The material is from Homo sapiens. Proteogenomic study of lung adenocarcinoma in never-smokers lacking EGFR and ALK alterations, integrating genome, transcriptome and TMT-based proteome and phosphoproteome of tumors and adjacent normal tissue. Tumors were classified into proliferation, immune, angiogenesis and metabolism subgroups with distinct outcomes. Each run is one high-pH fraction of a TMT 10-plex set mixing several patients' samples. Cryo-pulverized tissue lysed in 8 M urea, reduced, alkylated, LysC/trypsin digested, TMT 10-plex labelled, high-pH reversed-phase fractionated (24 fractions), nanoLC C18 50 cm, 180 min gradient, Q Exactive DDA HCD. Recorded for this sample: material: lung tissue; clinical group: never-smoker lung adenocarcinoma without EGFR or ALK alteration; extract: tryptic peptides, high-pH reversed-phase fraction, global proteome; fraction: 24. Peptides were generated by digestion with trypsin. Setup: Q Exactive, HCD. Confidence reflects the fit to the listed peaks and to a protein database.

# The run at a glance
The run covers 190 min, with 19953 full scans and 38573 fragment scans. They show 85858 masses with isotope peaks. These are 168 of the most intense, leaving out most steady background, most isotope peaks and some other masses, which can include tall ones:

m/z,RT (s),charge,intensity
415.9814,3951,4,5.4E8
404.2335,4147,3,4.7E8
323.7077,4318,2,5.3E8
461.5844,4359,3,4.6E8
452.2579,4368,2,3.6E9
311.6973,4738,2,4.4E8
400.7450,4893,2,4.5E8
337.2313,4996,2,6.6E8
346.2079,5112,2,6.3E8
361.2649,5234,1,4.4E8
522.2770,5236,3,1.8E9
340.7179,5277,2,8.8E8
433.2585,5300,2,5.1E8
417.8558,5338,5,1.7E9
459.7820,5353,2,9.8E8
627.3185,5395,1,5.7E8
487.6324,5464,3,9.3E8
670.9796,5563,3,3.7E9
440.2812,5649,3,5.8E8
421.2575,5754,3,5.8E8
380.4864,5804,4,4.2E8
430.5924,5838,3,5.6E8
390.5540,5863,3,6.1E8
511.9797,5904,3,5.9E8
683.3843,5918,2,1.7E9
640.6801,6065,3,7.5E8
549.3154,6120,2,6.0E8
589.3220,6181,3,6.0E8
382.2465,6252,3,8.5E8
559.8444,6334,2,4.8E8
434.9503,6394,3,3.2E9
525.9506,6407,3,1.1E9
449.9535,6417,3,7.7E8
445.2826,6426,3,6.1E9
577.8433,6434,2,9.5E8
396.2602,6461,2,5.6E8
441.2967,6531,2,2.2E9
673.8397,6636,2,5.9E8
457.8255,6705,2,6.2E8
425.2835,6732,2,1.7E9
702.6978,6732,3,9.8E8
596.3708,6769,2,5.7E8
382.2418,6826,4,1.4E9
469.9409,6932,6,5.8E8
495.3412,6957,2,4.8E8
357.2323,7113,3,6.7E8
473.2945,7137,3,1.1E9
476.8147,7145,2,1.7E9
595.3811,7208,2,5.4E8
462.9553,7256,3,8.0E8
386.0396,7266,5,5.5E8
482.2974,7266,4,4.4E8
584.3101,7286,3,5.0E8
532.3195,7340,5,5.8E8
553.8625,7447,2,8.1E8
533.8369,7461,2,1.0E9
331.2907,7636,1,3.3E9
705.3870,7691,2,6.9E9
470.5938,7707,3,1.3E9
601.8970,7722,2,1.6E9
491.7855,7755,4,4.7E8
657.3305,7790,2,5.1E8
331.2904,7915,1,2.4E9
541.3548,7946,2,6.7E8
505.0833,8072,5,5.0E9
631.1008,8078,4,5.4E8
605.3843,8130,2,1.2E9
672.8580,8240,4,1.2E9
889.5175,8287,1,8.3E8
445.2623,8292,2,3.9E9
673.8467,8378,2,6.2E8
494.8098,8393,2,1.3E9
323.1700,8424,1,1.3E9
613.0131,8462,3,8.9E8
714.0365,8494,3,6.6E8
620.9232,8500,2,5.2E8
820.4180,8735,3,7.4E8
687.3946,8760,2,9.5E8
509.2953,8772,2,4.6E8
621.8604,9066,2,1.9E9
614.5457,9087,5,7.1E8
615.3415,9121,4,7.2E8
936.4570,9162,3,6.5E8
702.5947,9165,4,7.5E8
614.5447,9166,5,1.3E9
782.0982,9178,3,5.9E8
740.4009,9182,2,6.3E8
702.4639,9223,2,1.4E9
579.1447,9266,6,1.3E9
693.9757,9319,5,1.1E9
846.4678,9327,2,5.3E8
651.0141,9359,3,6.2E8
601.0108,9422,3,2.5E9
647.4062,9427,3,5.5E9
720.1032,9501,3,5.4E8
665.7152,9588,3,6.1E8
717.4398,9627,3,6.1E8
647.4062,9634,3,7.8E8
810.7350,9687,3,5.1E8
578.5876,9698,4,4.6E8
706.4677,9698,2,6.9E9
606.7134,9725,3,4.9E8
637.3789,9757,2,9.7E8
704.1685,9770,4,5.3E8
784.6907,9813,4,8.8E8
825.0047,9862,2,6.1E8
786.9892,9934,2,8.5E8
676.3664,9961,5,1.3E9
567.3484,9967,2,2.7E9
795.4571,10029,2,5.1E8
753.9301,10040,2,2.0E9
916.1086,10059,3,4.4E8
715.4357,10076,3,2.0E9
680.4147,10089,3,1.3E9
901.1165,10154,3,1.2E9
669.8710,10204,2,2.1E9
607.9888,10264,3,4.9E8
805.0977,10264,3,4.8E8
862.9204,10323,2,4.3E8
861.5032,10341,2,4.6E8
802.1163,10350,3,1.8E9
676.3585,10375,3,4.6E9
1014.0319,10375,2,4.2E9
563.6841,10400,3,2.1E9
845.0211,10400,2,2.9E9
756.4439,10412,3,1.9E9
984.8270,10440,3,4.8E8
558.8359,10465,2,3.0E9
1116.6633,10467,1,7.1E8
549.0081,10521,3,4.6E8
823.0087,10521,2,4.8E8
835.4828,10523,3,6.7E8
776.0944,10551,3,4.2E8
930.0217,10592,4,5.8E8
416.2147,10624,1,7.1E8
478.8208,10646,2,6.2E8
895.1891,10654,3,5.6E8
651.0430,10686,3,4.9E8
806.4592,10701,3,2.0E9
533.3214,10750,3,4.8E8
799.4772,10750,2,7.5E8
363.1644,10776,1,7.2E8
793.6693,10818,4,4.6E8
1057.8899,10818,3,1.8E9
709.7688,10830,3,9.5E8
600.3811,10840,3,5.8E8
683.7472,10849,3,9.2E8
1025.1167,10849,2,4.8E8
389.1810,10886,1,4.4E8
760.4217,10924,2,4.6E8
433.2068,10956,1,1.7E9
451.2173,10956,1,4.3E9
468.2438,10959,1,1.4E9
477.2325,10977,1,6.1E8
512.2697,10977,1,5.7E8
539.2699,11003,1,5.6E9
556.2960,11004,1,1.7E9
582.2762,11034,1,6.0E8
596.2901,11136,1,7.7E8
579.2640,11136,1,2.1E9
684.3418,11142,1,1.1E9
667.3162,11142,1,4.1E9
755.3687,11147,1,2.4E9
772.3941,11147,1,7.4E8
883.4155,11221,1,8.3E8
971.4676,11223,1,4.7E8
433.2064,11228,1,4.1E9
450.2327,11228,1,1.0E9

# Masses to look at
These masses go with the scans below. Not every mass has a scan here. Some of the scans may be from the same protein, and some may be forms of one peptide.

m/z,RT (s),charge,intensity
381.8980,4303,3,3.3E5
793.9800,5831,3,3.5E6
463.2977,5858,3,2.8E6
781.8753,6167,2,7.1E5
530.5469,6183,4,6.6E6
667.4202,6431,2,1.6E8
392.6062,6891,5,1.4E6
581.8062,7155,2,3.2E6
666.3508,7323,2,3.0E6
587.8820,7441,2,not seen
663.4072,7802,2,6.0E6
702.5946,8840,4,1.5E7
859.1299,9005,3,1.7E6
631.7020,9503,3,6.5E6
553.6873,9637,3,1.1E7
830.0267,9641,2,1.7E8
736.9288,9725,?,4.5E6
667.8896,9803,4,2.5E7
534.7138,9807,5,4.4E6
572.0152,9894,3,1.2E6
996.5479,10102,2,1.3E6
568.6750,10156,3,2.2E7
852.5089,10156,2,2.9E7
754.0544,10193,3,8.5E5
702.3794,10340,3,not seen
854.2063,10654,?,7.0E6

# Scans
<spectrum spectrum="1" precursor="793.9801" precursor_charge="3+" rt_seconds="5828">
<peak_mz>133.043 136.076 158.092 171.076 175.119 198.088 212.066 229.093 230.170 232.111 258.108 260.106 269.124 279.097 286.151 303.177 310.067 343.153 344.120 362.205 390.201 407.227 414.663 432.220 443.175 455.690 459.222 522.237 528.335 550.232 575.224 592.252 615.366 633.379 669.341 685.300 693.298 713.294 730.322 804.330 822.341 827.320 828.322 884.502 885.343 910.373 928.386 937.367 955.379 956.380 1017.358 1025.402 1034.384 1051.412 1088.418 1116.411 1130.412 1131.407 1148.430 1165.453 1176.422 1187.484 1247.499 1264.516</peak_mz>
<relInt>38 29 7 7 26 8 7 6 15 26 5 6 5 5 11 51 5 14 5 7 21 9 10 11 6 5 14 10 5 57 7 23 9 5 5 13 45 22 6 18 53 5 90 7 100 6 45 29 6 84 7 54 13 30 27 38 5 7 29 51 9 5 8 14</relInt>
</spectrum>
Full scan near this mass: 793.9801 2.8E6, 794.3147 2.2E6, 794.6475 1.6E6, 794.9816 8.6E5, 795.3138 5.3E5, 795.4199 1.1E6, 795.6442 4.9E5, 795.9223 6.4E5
Peptide: (+229.16)-C(+57.02)C(+57.02)YDGAC(+57.02)VNNDETC(+57.02)EQR, 99%
Fragment ions:
ion	m/z
immonium C(cam)	133.043
immonium Y	136.076
y1-17	158.092
y1	175.119
int(NN)	229.093
cleaved tag	230.170
int(C(+57.02)V-28)	232.111
int(EQ)	258.108
int(C(+57.02)V)	260.106
int(YD)	279.097
y2-17	286.151
y2	303.177
int(NND)	344.120
a1	362.205
b1	390.201
y3	432.220
a2	522.237
b2	550.232
y4-17	575.224
y4	592.252
a3	685.300
y5	693.298
b3	713.294
y6-18	804.330
y6	822.341
b4	828.322
b5	885.343
a6	928.386
y7	937.367
b6	956.380
y8-17	1034.384
y8	1051.412
a7	1088.418
b7	1116.411
y9-17	1148.430
y9	1165.453
y10-17	1247.499
y10	1264.516

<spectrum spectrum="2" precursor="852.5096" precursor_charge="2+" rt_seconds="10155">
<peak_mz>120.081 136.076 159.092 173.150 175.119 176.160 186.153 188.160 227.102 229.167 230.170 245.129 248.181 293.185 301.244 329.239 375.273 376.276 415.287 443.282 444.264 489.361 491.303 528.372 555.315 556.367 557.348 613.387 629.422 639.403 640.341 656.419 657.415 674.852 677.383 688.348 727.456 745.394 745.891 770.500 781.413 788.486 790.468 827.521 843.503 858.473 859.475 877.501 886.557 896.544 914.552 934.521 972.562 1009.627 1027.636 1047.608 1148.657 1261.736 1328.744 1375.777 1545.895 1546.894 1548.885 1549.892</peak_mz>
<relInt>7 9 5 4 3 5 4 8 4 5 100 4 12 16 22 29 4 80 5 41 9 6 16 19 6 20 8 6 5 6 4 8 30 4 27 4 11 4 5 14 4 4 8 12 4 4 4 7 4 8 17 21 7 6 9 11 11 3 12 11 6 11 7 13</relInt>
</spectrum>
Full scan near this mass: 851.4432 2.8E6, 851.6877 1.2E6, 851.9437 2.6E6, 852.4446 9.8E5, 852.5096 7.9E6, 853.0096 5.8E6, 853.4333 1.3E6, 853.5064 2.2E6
Peptide: (+229.16)-VNLTLGSIWDK(+229.16), 99%
Fragment ions:
ion	m/z
immonium W	159.092
cleaved tag	230.170
a1	301.244
b1	329.239
y1	376.276
a2	415.287
b2	443.282
y2	491.303
a3	528.372
b3	556.367
a4	629.422
b4-18	639.403
b4	657.415
y3	677.383
b5	770.500
y4	790.468
b6	827.521
precursor-18(2+)	843.503
y5	877.501
a7	886.557
b7-18	896.544
b7	914.552
y6	934.521
b8-18	1009.627
b8	1027.636
y7	1047.608
y8	1148.657
y9	1261.736
b10	1328.744
y10	1375.777

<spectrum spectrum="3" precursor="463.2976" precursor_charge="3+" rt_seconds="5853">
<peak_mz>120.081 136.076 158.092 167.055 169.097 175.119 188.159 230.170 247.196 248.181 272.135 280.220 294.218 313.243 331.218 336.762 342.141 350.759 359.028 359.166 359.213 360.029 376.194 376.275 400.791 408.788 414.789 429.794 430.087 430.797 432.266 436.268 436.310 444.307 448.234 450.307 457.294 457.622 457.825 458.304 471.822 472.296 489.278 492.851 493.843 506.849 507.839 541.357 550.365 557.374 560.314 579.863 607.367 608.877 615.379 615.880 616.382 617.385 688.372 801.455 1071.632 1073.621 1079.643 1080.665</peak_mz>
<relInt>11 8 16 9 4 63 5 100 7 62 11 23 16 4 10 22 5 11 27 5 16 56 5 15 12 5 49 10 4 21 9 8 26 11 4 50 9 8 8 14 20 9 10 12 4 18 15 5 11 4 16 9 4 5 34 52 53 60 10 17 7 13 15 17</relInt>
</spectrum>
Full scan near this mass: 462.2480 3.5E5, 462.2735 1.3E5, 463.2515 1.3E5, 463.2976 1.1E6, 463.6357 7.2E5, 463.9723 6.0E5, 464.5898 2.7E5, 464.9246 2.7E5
Peptide: (+229.16)-K(+229.16)LQALSNR, 99%
Fragment ions:
ion	m/z
y1-17	158.092
y1	175.119
cleaved tag	230.170
y2-17	272.135
b1(2+)	294.218
b2(2+)	350.759
y3-17	359.166
y3	376.194
b3(2+)	414.789
b4(2+)	450.307
precursor-18(3+)	457.294
precursor-17(3+)	457.622
y4	489.278
b5(2+)	506.849
b6-18(2+)	541.357
b6(2+)	550.365
y5	560.314
y6	688.372
y7	801.455

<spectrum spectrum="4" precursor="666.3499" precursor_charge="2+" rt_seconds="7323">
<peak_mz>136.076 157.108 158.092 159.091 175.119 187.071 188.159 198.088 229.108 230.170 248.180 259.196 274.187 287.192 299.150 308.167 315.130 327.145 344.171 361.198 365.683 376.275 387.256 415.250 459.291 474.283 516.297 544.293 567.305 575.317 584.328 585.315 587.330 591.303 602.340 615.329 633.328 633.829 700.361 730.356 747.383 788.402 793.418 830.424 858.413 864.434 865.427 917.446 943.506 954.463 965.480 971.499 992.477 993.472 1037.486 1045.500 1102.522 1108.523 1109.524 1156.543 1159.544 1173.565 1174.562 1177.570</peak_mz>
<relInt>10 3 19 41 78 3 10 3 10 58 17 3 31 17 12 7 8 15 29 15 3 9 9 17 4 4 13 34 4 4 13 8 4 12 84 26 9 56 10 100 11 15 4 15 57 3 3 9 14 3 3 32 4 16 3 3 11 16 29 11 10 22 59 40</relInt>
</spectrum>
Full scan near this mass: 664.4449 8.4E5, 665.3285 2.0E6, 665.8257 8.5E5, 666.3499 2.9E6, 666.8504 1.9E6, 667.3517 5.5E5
Peptide: (+229.16)-GQEADQLWR, 99%
Fragment ions:
ion	m/z
y1-18	157.108
y1-17	158.092
immonium W	159.091
y1	175.119
int(AD)	187.071
cleaved tag	230.170
a1	259.196
b1	287.192
int(ADQ)	315.130
y2-17	344.171
y2	361.198
a2	387.256
b2	415.250
y3	474.283
a3	516.297
b3	544.293
y4-18	584.328
y4-17	585.315
a4	587.330
y4	602.340
b4	615.329
b5	730.356
y6	788.402
a6	830.424
b6	858.413
y7	917.446
a7	943.506
b7-17	954.463
b7	971.499
y8	1045.500

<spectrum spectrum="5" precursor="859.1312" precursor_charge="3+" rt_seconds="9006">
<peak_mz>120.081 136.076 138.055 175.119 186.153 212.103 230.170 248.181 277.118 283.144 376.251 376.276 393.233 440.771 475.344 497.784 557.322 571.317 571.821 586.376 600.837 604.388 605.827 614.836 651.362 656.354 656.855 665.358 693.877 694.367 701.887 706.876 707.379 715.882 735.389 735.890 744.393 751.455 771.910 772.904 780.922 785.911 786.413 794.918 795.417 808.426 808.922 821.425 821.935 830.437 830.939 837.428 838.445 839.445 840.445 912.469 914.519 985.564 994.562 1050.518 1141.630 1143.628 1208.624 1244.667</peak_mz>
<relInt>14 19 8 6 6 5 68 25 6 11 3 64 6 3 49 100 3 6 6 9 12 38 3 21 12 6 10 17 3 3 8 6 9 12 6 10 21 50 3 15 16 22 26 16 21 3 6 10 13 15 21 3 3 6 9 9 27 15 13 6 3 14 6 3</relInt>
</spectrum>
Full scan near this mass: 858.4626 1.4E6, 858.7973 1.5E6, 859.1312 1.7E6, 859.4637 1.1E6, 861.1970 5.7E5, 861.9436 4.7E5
Peptide: (+229.16)-YK(+229.16)EDFSTTGTAYFEVK(+229.16) picked at isotope +2, 99%
Fragment ions:
ion	m/z
immonium F	120.081
immonium Y	136.076
cleaved tag	230.170
int(FE)	277.118
y1	376.276
b1	393.233
y2	475.344
b4(2+)	497.784
b5(2+)	571.317
b5(2+) iso1	571.821
y3-18	586.376
y3	604.388
b6-18(2+)	605.827
b6(2+)	614.836
b7-18(2+)	656.354
b7-18(2+) iso1	656.855
b7(2+)	665.358
b8-18(2+)	706.876
b8-18(2+) iso1	707.379
b8(2+)	715.882
b9-18(2+)	735.389
b9-18(2+) iso1	735.890
b9(2+)	744.393
y4	751.455
b10-18(2+)	785.911
b10-18(2+) iso1	786.413
b10(2+)	794.918
b10(2+) iso1	795.417
b11-18(2+)	821.425
b11(2+)	830.437
b11(2+) iso1	830.939
y5	914.519
y6	985.564
b4	994.562
b5	1141.630
y8	1143.628
y9	1244.667

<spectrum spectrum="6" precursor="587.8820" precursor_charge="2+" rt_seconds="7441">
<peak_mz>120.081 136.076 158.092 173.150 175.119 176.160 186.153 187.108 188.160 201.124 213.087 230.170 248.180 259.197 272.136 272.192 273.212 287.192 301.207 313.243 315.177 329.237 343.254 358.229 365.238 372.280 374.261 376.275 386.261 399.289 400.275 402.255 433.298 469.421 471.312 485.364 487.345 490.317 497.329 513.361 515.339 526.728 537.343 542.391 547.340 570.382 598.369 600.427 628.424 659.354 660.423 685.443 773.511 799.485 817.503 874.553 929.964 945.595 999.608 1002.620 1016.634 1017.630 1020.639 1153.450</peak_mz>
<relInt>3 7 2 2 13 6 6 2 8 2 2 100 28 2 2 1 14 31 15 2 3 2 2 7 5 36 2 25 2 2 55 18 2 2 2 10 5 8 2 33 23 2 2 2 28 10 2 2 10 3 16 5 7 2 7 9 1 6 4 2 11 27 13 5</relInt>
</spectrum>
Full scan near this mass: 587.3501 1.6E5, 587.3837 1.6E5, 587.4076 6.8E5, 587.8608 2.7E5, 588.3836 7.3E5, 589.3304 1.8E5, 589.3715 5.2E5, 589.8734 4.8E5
Peptide: (+229.16)-ATLLGNK(+229.16), 99%
Fragment ions:
ion	m/z
cleaved tag	230.170
a1	273.212
b1	301.207
a2	374.261
y1	376.275
b2	402.255
a3	487.345
y2	490.317
b3-18	497.329
b3	515.339
y3	547.340
a4	600.427
b4	628.424
y4	660.423
b5	685.443
y5	773.511
b6	799.485
y6	874.553

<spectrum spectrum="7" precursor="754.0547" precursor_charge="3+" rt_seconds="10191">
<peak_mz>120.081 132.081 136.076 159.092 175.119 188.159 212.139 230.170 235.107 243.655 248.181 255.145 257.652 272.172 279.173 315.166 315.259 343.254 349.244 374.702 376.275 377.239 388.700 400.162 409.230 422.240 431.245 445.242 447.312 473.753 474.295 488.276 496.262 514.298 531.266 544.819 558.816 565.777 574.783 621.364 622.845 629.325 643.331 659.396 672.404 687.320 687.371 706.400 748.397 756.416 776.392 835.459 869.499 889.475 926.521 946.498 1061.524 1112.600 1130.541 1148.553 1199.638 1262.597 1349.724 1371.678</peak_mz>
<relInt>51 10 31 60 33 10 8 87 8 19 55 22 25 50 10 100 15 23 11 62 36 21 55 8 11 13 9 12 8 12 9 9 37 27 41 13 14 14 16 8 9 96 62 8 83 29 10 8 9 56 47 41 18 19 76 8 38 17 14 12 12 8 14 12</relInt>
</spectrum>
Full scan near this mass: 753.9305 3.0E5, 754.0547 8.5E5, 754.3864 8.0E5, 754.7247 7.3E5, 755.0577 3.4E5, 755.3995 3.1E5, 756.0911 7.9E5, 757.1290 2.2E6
Peptide: (+229.16)-FHDFLGDSWGILFSHPR, 99%
Fragment ions:
ion	m/z
immonium F	120.081
immonium W	159.092
y1	175.119
cleaved tag	230.170
int(FS)	235.107
y2-17	255.145
b2(2+)	257.652
y2	272.172
b3(2+)	315.166
a1	349.244
b1	377.239
b4(2+)	388.700
int(HDF)	400.162
y3	409.230
b5(2+)	445.242
b6(2+)	473.753
y4	496.262
b2	514.298
b7(2+)	531.266
b8-18(2+)	565.777
b8(2+)	574.783
b3	629.325
y5	643.331
a4	748.397
y6	756.416
b4	776.392
y7	869.499
b5	889.475
y8	926.521
b6	946.498
b7	1061.524
y9	1112.600
b8-18	1130.541
b8	1148.553
y10	1199.638
y12	1371.678

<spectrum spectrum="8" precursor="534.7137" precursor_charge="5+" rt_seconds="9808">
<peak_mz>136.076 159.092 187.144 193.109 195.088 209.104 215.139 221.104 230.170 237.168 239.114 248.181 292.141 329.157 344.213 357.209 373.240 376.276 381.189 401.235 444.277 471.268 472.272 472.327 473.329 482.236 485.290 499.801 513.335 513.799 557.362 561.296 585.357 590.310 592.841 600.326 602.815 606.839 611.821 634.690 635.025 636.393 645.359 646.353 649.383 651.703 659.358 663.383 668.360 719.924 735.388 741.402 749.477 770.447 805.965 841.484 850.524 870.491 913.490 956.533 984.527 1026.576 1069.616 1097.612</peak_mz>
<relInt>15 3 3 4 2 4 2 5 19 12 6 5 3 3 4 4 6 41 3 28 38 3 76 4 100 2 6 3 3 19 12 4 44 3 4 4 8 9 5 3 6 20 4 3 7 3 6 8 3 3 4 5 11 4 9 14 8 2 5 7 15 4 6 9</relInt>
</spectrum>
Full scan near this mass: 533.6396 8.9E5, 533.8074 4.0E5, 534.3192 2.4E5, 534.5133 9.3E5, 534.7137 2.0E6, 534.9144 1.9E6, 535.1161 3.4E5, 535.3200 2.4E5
Peptide: (+229.16)-GGGALLGDRWILTAAHTIYPK(+229.16) picked at isotope +1, 60% or (+229.16)-GGGALLGDRWILTAAHTLYPK(+229.16) picked at isotope +1, 35%
Leucine and isoleucine cannot be told apart here.
Fragment ions (best match):
ion	m/z
immonium Y	136.076
immonium W	159.092
int(LT-28)	187.144
int(AH)	209.104
int(LT)	215.139
int(HT-18)	221.104
cleaved tag	230.170
y2(2+)	237.168
int(HT)	239.114
int(GDR)	329.157
b2	344.213
a3	373.240
y1	376.276
int(TAAH)	381.189
b3	401.235
a4	444.277
b4	472.272
y2	473.329
y6-18(2+)	485.290
b9(2+)	513.799
a5	557.362
b5	585.357
b10(2+)	606.839
y3	636.393
b11(2+)	663.383
b12(2+)	719.924
y4	749.477
b13(2+)	770.447
b14(2+)	805.965
b15(2+)	841.484
y5	850.524
b8	870.491

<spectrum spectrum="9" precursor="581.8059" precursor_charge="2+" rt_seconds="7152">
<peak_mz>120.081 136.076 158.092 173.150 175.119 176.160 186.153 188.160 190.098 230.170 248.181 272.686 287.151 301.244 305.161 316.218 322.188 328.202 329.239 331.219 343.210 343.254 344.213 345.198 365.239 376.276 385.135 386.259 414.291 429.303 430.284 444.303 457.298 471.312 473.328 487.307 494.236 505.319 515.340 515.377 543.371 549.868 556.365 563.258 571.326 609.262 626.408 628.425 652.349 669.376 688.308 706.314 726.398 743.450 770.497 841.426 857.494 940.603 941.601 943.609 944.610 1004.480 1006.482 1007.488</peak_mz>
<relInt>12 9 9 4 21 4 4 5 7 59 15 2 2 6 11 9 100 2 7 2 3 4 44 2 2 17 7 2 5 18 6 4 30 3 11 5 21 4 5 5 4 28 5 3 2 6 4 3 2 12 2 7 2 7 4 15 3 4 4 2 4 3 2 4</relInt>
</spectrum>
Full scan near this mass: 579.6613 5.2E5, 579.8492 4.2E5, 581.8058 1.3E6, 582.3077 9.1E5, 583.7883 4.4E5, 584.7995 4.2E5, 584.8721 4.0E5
Peptide: (+229.16)-NLPN(+0.98)GDFR, 99%
Fragment ions:
ion	m/z
immonium F	120.081
y1-17	158.092
y1	175.119
cleaved tag	230.170
y2-17	305.161
a1	316.218
y2	322.188
b1	344.213
int(PN(+0.98)GD)	385.135
a2	429.303
b2	457.298
y4	494.236
y5	609.262
b4-17	652.349
b4	669.376
y6-18	688.308
y6	706.314
b5	726.398
b6	841.426

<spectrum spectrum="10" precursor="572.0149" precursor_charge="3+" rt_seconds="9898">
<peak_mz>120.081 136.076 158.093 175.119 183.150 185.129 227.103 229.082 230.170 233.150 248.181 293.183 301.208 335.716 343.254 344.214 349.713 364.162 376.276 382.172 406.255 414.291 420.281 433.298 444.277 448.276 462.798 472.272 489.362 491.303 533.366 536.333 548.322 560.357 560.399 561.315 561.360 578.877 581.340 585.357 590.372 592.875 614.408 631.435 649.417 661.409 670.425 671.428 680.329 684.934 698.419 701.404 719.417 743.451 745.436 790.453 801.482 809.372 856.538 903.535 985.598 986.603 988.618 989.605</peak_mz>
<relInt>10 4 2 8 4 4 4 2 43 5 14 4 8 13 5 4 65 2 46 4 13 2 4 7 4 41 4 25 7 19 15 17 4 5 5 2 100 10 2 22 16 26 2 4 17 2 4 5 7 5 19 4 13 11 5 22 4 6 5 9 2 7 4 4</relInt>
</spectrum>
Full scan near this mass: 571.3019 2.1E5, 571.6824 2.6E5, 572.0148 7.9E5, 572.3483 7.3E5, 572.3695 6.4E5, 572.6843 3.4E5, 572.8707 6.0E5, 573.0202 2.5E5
Peptide: (+229.16)-AFLHLLAEVDK(+229.16), 99%
Fragment ions:
ion	m/z
immonium F	120.081
int(LA)	185.129
cleaved tag	230.170
b1	301.208
b4(2+)	349.713
y1	376.276
b5(2+)	406.255
a2	420.281
b2	448.276
b6(2+)	462.798
y2	491.303
a3	533.366
b3	561.360
y3	590.372
a4	670.425
b4	698.419
y4-18	701.404
y4	719.417
y5	790.453
y6	903.535

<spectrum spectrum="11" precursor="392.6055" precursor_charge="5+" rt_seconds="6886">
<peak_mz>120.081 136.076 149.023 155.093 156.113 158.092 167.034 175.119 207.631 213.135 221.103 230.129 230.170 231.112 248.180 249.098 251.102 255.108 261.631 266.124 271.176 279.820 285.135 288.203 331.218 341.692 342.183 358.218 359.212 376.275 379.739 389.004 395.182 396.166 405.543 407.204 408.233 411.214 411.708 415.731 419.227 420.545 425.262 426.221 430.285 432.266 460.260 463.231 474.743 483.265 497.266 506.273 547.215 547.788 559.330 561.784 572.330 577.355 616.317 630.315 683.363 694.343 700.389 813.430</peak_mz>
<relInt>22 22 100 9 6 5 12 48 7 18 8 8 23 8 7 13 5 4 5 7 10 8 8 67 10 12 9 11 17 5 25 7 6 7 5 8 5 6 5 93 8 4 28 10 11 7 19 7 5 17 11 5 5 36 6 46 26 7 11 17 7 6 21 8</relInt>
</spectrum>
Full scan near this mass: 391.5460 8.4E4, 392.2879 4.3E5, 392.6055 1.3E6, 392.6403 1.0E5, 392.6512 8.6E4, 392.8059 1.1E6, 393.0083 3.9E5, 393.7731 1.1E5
Peptide: (+229.16)-ETVRDYEHQFHLR, 99%
Fragment ions:
ion	m/z
immonium F	120.081
immonium Y	136.076
y1-17	158.092
y1	175.119
y3(2+)	213.135
cleaved tag	230.170
int(HQ)	266.124
y2-17	271.176
y6(3+)	279.820
int(FH)	285.135
y2	288.203
a1	331.218
y5-17(2+)	342.183
b4(2+)	358.218
b1	359.212
precursor-18(5+)	389.004
y3-17	408.233
b5(2+)	415.731
y6(2+)	419.227
b8(3+)	420.545
y3	425.262
a2	432.266
b2	460.260
b9(3+)	463.231
y7-18(2+)	474.743
b6(2+)	497.266
b3	559.330
b7(2+)	561.784
y4	572.330
b8(2+)	630.315
y5-17	683.363
b9(2+)	694.343
y5	700.389
b5-17	813.430

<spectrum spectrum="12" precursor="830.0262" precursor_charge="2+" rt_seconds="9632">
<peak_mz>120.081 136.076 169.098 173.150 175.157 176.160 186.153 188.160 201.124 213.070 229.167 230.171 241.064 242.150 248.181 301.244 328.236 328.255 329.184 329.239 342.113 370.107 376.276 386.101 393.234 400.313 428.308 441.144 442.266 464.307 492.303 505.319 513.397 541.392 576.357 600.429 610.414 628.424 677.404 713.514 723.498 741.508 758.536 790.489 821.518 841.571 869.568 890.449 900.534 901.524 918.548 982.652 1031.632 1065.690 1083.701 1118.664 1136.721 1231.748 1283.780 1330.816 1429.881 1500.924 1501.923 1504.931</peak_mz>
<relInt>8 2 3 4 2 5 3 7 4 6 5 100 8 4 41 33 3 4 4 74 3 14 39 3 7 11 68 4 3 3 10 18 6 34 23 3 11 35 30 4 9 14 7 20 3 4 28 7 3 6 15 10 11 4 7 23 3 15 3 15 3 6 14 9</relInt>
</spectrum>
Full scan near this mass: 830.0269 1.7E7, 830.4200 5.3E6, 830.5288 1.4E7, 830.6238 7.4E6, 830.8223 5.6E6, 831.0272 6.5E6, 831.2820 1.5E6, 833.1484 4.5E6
Peptide: (+229.16)-VVISLQLTAEK(+229.16), 99%
Fragment ions:
ion	m/z
int(IS)	201.124
cleaved tag	230.171
int(LQ)	242.150
a1	301.244
int(SLQ)	329.184
b1	329.239
y1	376.276
a2	400.313
b2	428.308
int(ISLQ)	442.266
y2	505.319
a3	513.397
b3	541.392
y3	576.357
a4	600.429
b4-18	610.414
b4	628.424
y4	677.404
a5	713.514
b5-18	723.498
b5	741.508
y5	790.489
precursor-17(2+)	821.518
a6	841.571
b6	869.568
y6-18	900.534
y6-17	901.524
y6	918.548
b7	982.652
y7	1031.632
b8-18	1065.690
b8	1083.701
y8	1118.664
b9-18	1136.721
y9	1231.748
b10	1283.780
y10	1330.816

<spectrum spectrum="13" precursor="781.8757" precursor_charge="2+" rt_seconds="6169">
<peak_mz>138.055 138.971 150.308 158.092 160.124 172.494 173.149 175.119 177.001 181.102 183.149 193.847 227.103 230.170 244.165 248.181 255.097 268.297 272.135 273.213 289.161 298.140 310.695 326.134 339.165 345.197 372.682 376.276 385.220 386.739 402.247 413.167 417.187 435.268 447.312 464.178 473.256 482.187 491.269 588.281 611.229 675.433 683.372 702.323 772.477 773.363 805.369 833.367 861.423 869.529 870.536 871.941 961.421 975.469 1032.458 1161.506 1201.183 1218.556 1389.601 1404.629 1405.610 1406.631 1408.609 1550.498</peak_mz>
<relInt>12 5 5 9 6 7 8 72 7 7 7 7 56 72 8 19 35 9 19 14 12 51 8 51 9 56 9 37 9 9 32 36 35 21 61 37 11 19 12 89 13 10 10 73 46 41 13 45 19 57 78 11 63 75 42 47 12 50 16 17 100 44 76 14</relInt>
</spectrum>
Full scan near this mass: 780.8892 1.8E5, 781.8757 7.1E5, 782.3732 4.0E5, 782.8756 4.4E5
Peptide: (+229.16)-DQDNMQAELNR, 99%
Fragment ions:
ion	m/z
y1-17	158.092
y1	175.119
cleaved tag	230.170
y2-17	272.135
y2	289.161
b1	345.197
y3-17	385.220
y3	402.247
b2	473.256
b3	588.281
b4	702.323
precursor-17(2+)	773.363
a5	805.369
b5	833.367
y7	861.423
b6	961.421
y8	975.469
b7	1032.458
b8	1161.506
y10	1218.556

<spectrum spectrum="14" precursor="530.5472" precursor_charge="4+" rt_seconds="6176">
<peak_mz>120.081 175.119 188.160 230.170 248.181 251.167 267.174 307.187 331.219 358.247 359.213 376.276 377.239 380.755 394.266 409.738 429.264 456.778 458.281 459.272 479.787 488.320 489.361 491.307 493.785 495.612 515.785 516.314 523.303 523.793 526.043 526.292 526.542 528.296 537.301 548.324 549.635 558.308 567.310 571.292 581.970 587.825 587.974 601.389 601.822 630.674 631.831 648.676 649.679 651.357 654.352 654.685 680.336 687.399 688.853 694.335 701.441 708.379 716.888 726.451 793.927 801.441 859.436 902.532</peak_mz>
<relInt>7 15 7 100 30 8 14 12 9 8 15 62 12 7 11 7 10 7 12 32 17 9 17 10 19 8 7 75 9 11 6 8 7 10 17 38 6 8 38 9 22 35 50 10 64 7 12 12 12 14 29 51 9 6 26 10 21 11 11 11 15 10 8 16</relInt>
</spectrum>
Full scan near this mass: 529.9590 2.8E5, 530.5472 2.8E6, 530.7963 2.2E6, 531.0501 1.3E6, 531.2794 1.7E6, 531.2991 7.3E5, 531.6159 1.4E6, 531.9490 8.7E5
Peptide: (+229.16)-FRPLNESEVNRGDK(+229.16), 99%
Fragment ions:
ion	m/z
immonium F	120.081
cleaved tag	230.170
b2(2+)	267.174
b3-17(2+)	307.187
y1	376.276
b1	377.239
y5(2+)	409.738
b5(2+)	429.264
y6(2+)	459.272
y2	491.307
b6(2+)	493.785
b2-17	516.314
y7(2+)	523.793
precursor-18(4+)	526.043
precursor-17(4+)	526.292
precursor-17(4+) iso1	526.542
b7-18(2+)	528.296
b7(2+)	537.301
y3	548.324
y8-18(2+)	558.308
y8(2+)	567.310
b13(3+)	581.970
b8(2+)	601.822
y9(2+)	631.831
b9(2+)	651.357
y10-17(2+)	680.336
y4-17	687.399
y10(2+)	688.853
b10(2+)	708.379
b4-17	726.451
y12(2+)	793.927
y5-17	801.441

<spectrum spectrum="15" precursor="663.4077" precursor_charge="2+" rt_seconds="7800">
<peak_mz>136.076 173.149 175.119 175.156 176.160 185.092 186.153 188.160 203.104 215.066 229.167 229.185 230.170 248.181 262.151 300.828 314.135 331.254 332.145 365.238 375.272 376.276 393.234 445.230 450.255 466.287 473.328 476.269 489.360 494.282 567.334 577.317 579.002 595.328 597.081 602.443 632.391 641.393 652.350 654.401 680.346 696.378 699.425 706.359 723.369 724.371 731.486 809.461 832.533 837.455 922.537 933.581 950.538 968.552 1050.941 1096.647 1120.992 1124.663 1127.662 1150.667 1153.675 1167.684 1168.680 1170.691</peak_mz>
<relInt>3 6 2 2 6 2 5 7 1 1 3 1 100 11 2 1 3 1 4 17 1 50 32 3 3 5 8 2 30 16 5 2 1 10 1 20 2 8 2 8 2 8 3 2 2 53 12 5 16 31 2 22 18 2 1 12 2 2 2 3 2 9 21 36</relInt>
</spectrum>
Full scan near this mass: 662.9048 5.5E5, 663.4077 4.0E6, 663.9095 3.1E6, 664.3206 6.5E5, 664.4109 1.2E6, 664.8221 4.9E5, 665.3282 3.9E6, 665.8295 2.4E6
Peptide: (+229.16)-YTTEIIK(+229.16), 99%
Fragment ions:
ion	m/z
immonium Y	136.076
int(TT-18)	185.092
int(TT)	203.104
cleaved tag	230.170
int(TTE-18)	314.135
int(TTE)	332.145
a1	365.238
y1	376.276
b1	393.234
int(TTEI)	445.230
a2	466.287
b2-18	476.269
y2	489.360
b2	494.282
a3	567.334
b3-18	577.317
b3	595.328
y3	602.443
precursor-18(2+)	654.401
a4	696.378
b4-18	706.359
b4	724.371
y4	731.486
a5	809.461
y5	832.533
b5	837.455
y6	933.581
b6	950.538

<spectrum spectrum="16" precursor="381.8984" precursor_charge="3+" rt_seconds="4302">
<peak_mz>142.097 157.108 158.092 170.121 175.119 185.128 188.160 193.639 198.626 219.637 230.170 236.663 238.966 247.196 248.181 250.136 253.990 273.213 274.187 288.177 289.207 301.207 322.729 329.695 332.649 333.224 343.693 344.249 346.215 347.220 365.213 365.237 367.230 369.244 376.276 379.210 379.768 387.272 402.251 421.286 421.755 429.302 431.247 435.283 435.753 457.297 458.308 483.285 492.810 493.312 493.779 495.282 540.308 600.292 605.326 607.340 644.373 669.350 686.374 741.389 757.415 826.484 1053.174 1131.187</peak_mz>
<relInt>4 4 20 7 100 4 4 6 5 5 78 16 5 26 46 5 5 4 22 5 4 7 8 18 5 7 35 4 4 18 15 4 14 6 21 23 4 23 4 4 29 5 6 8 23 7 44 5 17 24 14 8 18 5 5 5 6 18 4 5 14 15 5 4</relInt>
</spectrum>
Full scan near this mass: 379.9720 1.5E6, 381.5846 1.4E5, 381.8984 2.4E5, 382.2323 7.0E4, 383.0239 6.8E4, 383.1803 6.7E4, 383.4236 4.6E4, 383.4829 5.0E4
Peptide: (+229.16)-RNGEALVR, 99%
Fragment ions:
ion	m/z
y1-18	157.108
y1-17	158.092
y1	175.119
int(AL)	185.128
b1(2+)	193.639
cleaved tag	230.170
y2	274.187
b4(2+)	343.693
b5(2+)	379.210
y3	387.272
b6(2+)	435.753
y4	458.308
b2-17	483.285
b3-17	540.308
y6	644.373
b4-17	669.350
b4	686.374
y7-17	741.389
b5	757.415

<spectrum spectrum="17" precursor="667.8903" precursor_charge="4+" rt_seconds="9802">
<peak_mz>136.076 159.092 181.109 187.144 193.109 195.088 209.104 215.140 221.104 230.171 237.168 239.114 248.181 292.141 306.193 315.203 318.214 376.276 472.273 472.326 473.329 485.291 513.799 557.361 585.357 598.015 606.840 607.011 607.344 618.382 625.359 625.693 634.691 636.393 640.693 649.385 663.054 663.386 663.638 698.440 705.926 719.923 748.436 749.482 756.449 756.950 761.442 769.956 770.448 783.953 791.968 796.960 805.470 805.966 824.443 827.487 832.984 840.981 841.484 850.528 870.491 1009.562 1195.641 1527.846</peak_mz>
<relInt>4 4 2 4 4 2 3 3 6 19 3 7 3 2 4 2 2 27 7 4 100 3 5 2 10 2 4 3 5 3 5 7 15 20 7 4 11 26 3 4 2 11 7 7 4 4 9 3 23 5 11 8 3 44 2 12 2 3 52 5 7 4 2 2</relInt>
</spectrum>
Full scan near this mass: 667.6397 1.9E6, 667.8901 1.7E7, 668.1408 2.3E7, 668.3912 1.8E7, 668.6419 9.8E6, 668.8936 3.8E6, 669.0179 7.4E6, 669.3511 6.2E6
Peptide: (+229.16)-GGGALLGDRWILTAAHTIYPK(+229.16), 50% or (+229.16)-GGGALLGDRWILTAAHTLYPK(+229.16), 50%
Leucine and isoleucine cannot be told apart here.
Fragment ions (best match):
ion	m/z
immonium Y	136.076
immonium W	159.092
int(AH-28)	181.109
int(LT-28)	187.144
int(AH)	209.104
int(LT)	215.140
int(HT-18)	221.104
cleaved tag	230.171
y2(2+)	237.168
int(HT)	239.114
y1	376.276
b4	472.273
y2	473.329
y6-18(2+)	485.291
b9(2+)	513.799
a5	557.361
b5	585.357
b10(2+)	606.840
b16(3+)	607.011
y9-17(2+)	607.344
y3-18	618.382
y3	636.393
b17(3+)	640.693
b11(2+)	663.386
precursor-17(4+)	663.638
b6	698.440
b12(2+)	719.923
y4	749.482
b13-18(2+)	761.442
b13(2+)	770.448
b14-18(2+)	796.960
b14(2+)	805.966
b15(2+)	841.484
y5	850.528
b8	870.491
b9-17	1009.562
b10-17	1195.641

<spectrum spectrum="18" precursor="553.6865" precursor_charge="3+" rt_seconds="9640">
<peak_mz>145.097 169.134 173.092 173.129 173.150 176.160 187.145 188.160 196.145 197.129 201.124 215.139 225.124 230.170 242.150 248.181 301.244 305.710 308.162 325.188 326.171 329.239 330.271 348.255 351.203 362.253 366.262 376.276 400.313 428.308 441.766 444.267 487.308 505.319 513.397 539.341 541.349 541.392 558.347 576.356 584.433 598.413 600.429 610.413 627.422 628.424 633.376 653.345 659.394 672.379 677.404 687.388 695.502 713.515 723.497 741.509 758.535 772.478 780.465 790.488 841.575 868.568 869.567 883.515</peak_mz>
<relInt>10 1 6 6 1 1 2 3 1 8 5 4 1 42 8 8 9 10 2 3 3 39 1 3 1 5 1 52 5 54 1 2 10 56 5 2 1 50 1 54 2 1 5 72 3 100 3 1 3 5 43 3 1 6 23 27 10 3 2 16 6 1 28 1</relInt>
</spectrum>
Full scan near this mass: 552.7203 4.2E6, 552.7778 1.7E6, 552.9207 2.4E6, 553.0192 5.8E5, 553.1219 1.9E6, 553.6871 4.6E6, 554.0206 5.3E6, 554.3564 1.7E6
Same neutral mass as scan 12, in a different charge state and at about the same time. Shared peaks include that scan's b4, b5, b6, y1, y2, y3, y4 and y5.
Peptide: (+229.16)-VVISLQLTAEK(+229.16), 99%
Fragment ions:
ion	m/z
int(TA-28)	145.097
int(TA)	173.092
int(IS-28)	173.129
int(LT-28)	187.145
int(LT-18)	197.129
int(IS)	201.124
int(LT)	215.139
cleaved tag	230.170
int(LQ)	242.150
a1	301.244
b1	329.239
y1	376.276
a2	400.313
b2	428.308
y2-18	487.308
y2	505.319
a3	513.397
b3	541.392
y3-18	558.347
y3	576.356
a4	600.429
b4-18	610.413
b4	628.424
y4-18	659.394
y4	677.404
a5	713.515
b5-18	723.497
b5	741.509
y5-18	772.478
y5	790.488
a6	841.575
b6	869.567

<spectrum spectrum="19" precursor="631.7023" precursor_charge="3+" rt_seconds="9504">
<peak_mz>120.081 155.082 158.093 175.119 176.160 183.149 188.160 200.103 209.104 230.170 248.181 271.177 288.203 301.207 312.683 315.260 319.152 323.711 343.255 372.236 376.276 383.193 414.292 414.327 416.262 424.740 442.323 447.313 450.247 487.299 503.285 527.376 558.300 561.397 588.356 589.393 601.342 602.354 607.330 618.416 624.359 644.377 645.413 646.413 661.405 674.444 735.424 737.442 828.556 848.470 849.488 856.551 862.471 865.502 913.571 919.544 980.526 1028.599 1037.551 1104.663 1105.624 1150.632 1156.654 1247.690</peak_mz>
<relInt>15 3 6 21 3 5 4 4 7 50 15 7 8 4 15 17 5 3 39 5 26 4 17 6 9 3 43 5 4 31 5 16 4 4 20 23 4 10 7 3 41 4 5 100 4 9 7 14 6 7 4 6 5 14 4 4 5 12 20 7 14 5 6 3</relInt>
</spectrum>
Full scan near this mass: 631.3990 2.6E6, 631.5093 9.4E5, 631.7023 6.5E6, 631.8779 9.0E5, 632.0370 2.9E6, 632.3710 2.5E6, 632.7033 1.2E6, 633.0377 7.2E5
Peptide: (+229.16)-LVFGPLGDQLHAQLR, 99%
Fragment ions:
ion	m/z
immonium F	120.081
int(GP)	155.082
y1-17	158.093
y1	175.119
int(AQ)	200.103
int(HA)	209.104
cleaved tag	230.170
y2-17	271.177
y2	288.203
y5(2+)	312.683
a1	315.260
b1	343.255
int(PLGD)	383.193
a2	414.327
y3	416.262
y7-17(2+)	424.740
b2	442.323
int(QLHA)	450.247
y4	487.299
a3	561.397
b3	589.393
y5-17	607.330
a4	618.416
y5	624.359
b4	646.413
y6	737.442
a6	828.556
y7-17	848.470
b6	856.551
y7	865.502
b7	913.571
y8	980.526
b8	1028.599
y9	1037.551
y10	1150.632
b9	1156.654
y11	1247.690
Looks chimeric with: (+229.16)-LALFPDK(+229.16), charge 2, m/z 631.40; its peaks: y1 376.276, b2 414.292, b3 527.376, y3 588.356, b4 674.444, y4 735.424, y6 919.544

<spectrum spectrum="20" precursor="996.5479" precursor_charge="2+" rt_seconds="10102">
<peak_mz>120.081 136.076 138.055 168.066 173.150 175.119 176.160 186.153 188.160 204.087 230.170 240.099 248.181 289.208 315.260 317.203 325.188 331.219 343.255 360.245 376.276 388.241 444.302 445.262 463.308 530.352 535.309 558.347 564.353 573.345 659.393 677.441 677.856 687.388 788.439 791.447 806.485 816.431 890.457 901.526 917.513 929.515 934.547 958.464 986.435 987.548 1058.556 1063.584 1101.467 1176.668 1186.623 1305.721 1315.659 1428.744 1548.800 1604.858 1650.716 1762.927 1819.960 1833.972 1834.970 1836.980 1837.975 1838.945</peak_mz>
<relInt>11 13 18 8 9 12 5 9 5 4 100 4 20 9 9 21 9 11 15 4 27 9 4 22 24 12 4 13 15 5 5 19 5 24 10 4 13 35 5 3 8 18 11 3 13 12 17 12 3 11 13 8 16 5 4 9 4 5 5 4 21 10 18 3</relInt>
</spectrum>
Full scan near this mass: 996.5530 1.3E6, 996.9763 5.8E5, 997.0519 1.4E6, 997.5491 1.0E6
Peptide: (+229.16)-SAGLEEIEQELTSK(+229.16), 99%
Fragment ions:
ion	m/z
cleaved tag	230.170
a1	289.208
b1	317.203
a2	360.245
y1	376.276
b2	388.241
b3	445.262
y2	463.308
a4	530.352
b4	558.347
y3	564.353
a5	659.393
y4	677.441
b5	687.388
a6	788.439
y5	806.485
b6	816.431
a7	901.526
y6-17	917.513
b7	929.515
y6	934.547
precursor-18(2+)	987.548
b8	1058.556
y7	1063.584
y8	1176.668
b9	1186.623
y9	1305.721
b10	1315.659
b11	1428.744
y12	1604.858

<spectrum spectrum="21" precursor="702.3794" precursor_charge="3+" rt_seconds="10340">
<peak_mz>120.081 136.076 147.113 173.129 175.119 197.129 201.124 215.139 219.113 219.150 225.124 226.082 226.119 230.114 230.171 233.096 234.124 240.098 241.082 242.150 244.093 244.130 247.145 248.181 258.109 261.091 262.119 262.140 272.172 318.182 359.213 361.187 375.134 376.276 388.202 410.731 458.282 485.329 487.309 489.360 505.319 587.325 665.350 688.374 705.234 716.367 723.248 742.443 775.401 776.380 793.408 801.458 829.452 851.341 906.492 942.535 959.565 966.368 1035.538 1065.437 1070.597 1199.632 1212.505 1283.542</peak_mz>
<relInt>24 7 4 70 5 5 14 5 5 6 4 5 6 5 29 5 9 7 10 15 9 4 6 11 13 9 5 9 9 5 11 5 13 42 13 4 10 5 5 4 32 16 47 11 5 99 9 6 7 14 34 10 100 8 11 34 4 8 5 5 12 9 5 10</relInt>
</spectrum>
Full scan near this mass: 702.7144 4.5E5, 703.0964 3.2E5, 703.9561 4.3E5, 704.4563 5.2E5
Peptide: (+229.16)-EVEELLQEIQC(+57.02)EK(+229.16), 99%
Fragment ions:
ion	m/z
int(QE-28)	230.114
cleaved tag	230.171
int(QE-18)	240.098
int(LQ)	242.150
int(QE)	258.109
b1	359.213
y1	376.276
y4-18(2+)	388.202
b2	458.282
y2-18	487.309
y2	505.319
b3	587.325
y3	665.350
a4	688.374
b4	716.367
y4-18	775.401
y4-17	776.380
y4	793.408
a5	801.458
b5	829.452
y5	906.492
b6	942.535
y6	1035.538
b7	1070.597
b8	1199.632

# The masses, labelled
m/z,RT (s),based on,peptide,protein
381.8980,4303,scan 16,(+229.16)-RNGEALVR,ESRP1
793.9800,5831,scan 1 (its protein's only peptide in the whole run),(+229.16)-C(+57.02)C(+57.02)YDGAC(+57.02)VNNDETC(+57.02)EQR,C5 (rests on one peptide)
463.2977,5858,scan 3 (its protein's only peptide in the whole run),(+229.16)-K(+229.16)LQALSNR,GIT1 (rests on one peptide)
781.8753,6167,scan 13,(+229.16)-DQDNMQAELNR,KIF5B
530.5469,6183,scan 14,(+229.16)-FRPLNESEVNRGDK(+229.16),KIF5B
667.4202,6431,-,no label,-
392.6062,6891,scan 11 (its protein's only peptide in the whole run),(+229.16)-ETVRDYEHQFHLR,RABEP1 (rests on one peptide)
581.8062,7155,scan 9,(+229.16)-NLPN(+0.98)GDFR,C1R
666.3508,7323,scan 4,(+229.16)-GQEADQLWR,FYCO1
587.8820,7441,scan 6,(+229.16)-ATLLGNK(+229.16),FYCO1
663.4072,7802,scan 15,(+229.16)-YTTEIIK(+229.16),C1R
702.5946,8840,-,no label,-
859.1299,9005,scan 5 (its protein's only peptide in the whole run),(+229.16)-YK(+229.16)EDFSTTGTAYFEVK(+229.16) picked at isotope +2,C5 (rests on one peptide)
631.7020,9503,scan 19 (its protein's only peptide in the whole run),(+229.16)-LVFGPLGDQLHAQLR,ELF3 (rests on one peptide)
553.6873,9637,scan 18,(+229.16)-VVISLQLTAEK(+229.16),PRDX6
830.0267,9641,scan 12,(+229.16)-VVISLQLTAEK(+229.16),PRDX6
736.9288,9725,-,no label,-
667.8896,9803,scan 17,(+229.16)-GGGALLGDRWILTAAHTIYPK(+229.16) (I or L uncertain),C1R (or a close relative)
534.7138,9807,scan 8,(+229.16)-GGGALLGDRWILTAAHTIYPK(+229.16) picked at isotope +1 (I or L uncertain),C1R (or a close relative)
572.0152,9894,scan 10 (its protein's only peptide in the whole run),(+229.16)-AFLHLLAEVDK(+229.16),PTPRU (rests on one peptide)
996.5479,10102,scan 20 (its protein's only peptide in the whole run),(+229.16)-SAGLEEIEQELTSK(+229.16),BCAS3 (rests on one peptide)
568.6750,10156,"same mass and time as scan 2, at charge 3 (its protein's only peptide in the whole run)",(+229.16)-VNLTLGSIWDK(+229.16),GANAB (rests on one peptide)
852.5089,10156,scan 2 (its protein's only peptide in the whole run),(+229.16)-VNLTLGSIWDK(+229.16),GANAB (rests on one peptide)
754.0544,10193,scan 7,(+229.16)-FHDFLGDSWGILFSHPR,PRDX6
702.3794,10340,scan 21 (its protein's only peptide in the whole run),(+229.16)-EVEELLQEIQC(+57.02)EK(+229.16),ODF2 (rests on one peptide)
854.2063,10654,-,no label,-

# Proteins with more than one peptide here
- Scans 1 and 5: 2 peptides of Complement C5 (C5, P01031). These scans cover residues 205-220 and 698-714 of its 1676 residues.
- Scans 4 and 6: 2 peptides of FYVE and coiled-coil domain-containing protein 1 (FYCO1, Q9BQS8). These scans cover residues 61-67 and 463-471 of its 1478 residues.
- Scans 7, 12 and 18: 2 peptides of Peroxiredoxin-6 (PRDX6, P30041). These scans cover residues 25-41 and 163-173 of its 224 residues.
- Scans 8, 9, 15 and 17: 3 peptides of Complement C1r subcomponent (C1R, P00736). These scans cover residues 302-308, 381-388 and 487-507 of its 705 residues. 1 of the peptides could also come from a close relative.
- Scans 13 and 14: 2 peptides of Kinesin-1 heavy chain (KIF5B, P33176). These scans cover residues 15-28 and 466-476 of its 963 residues.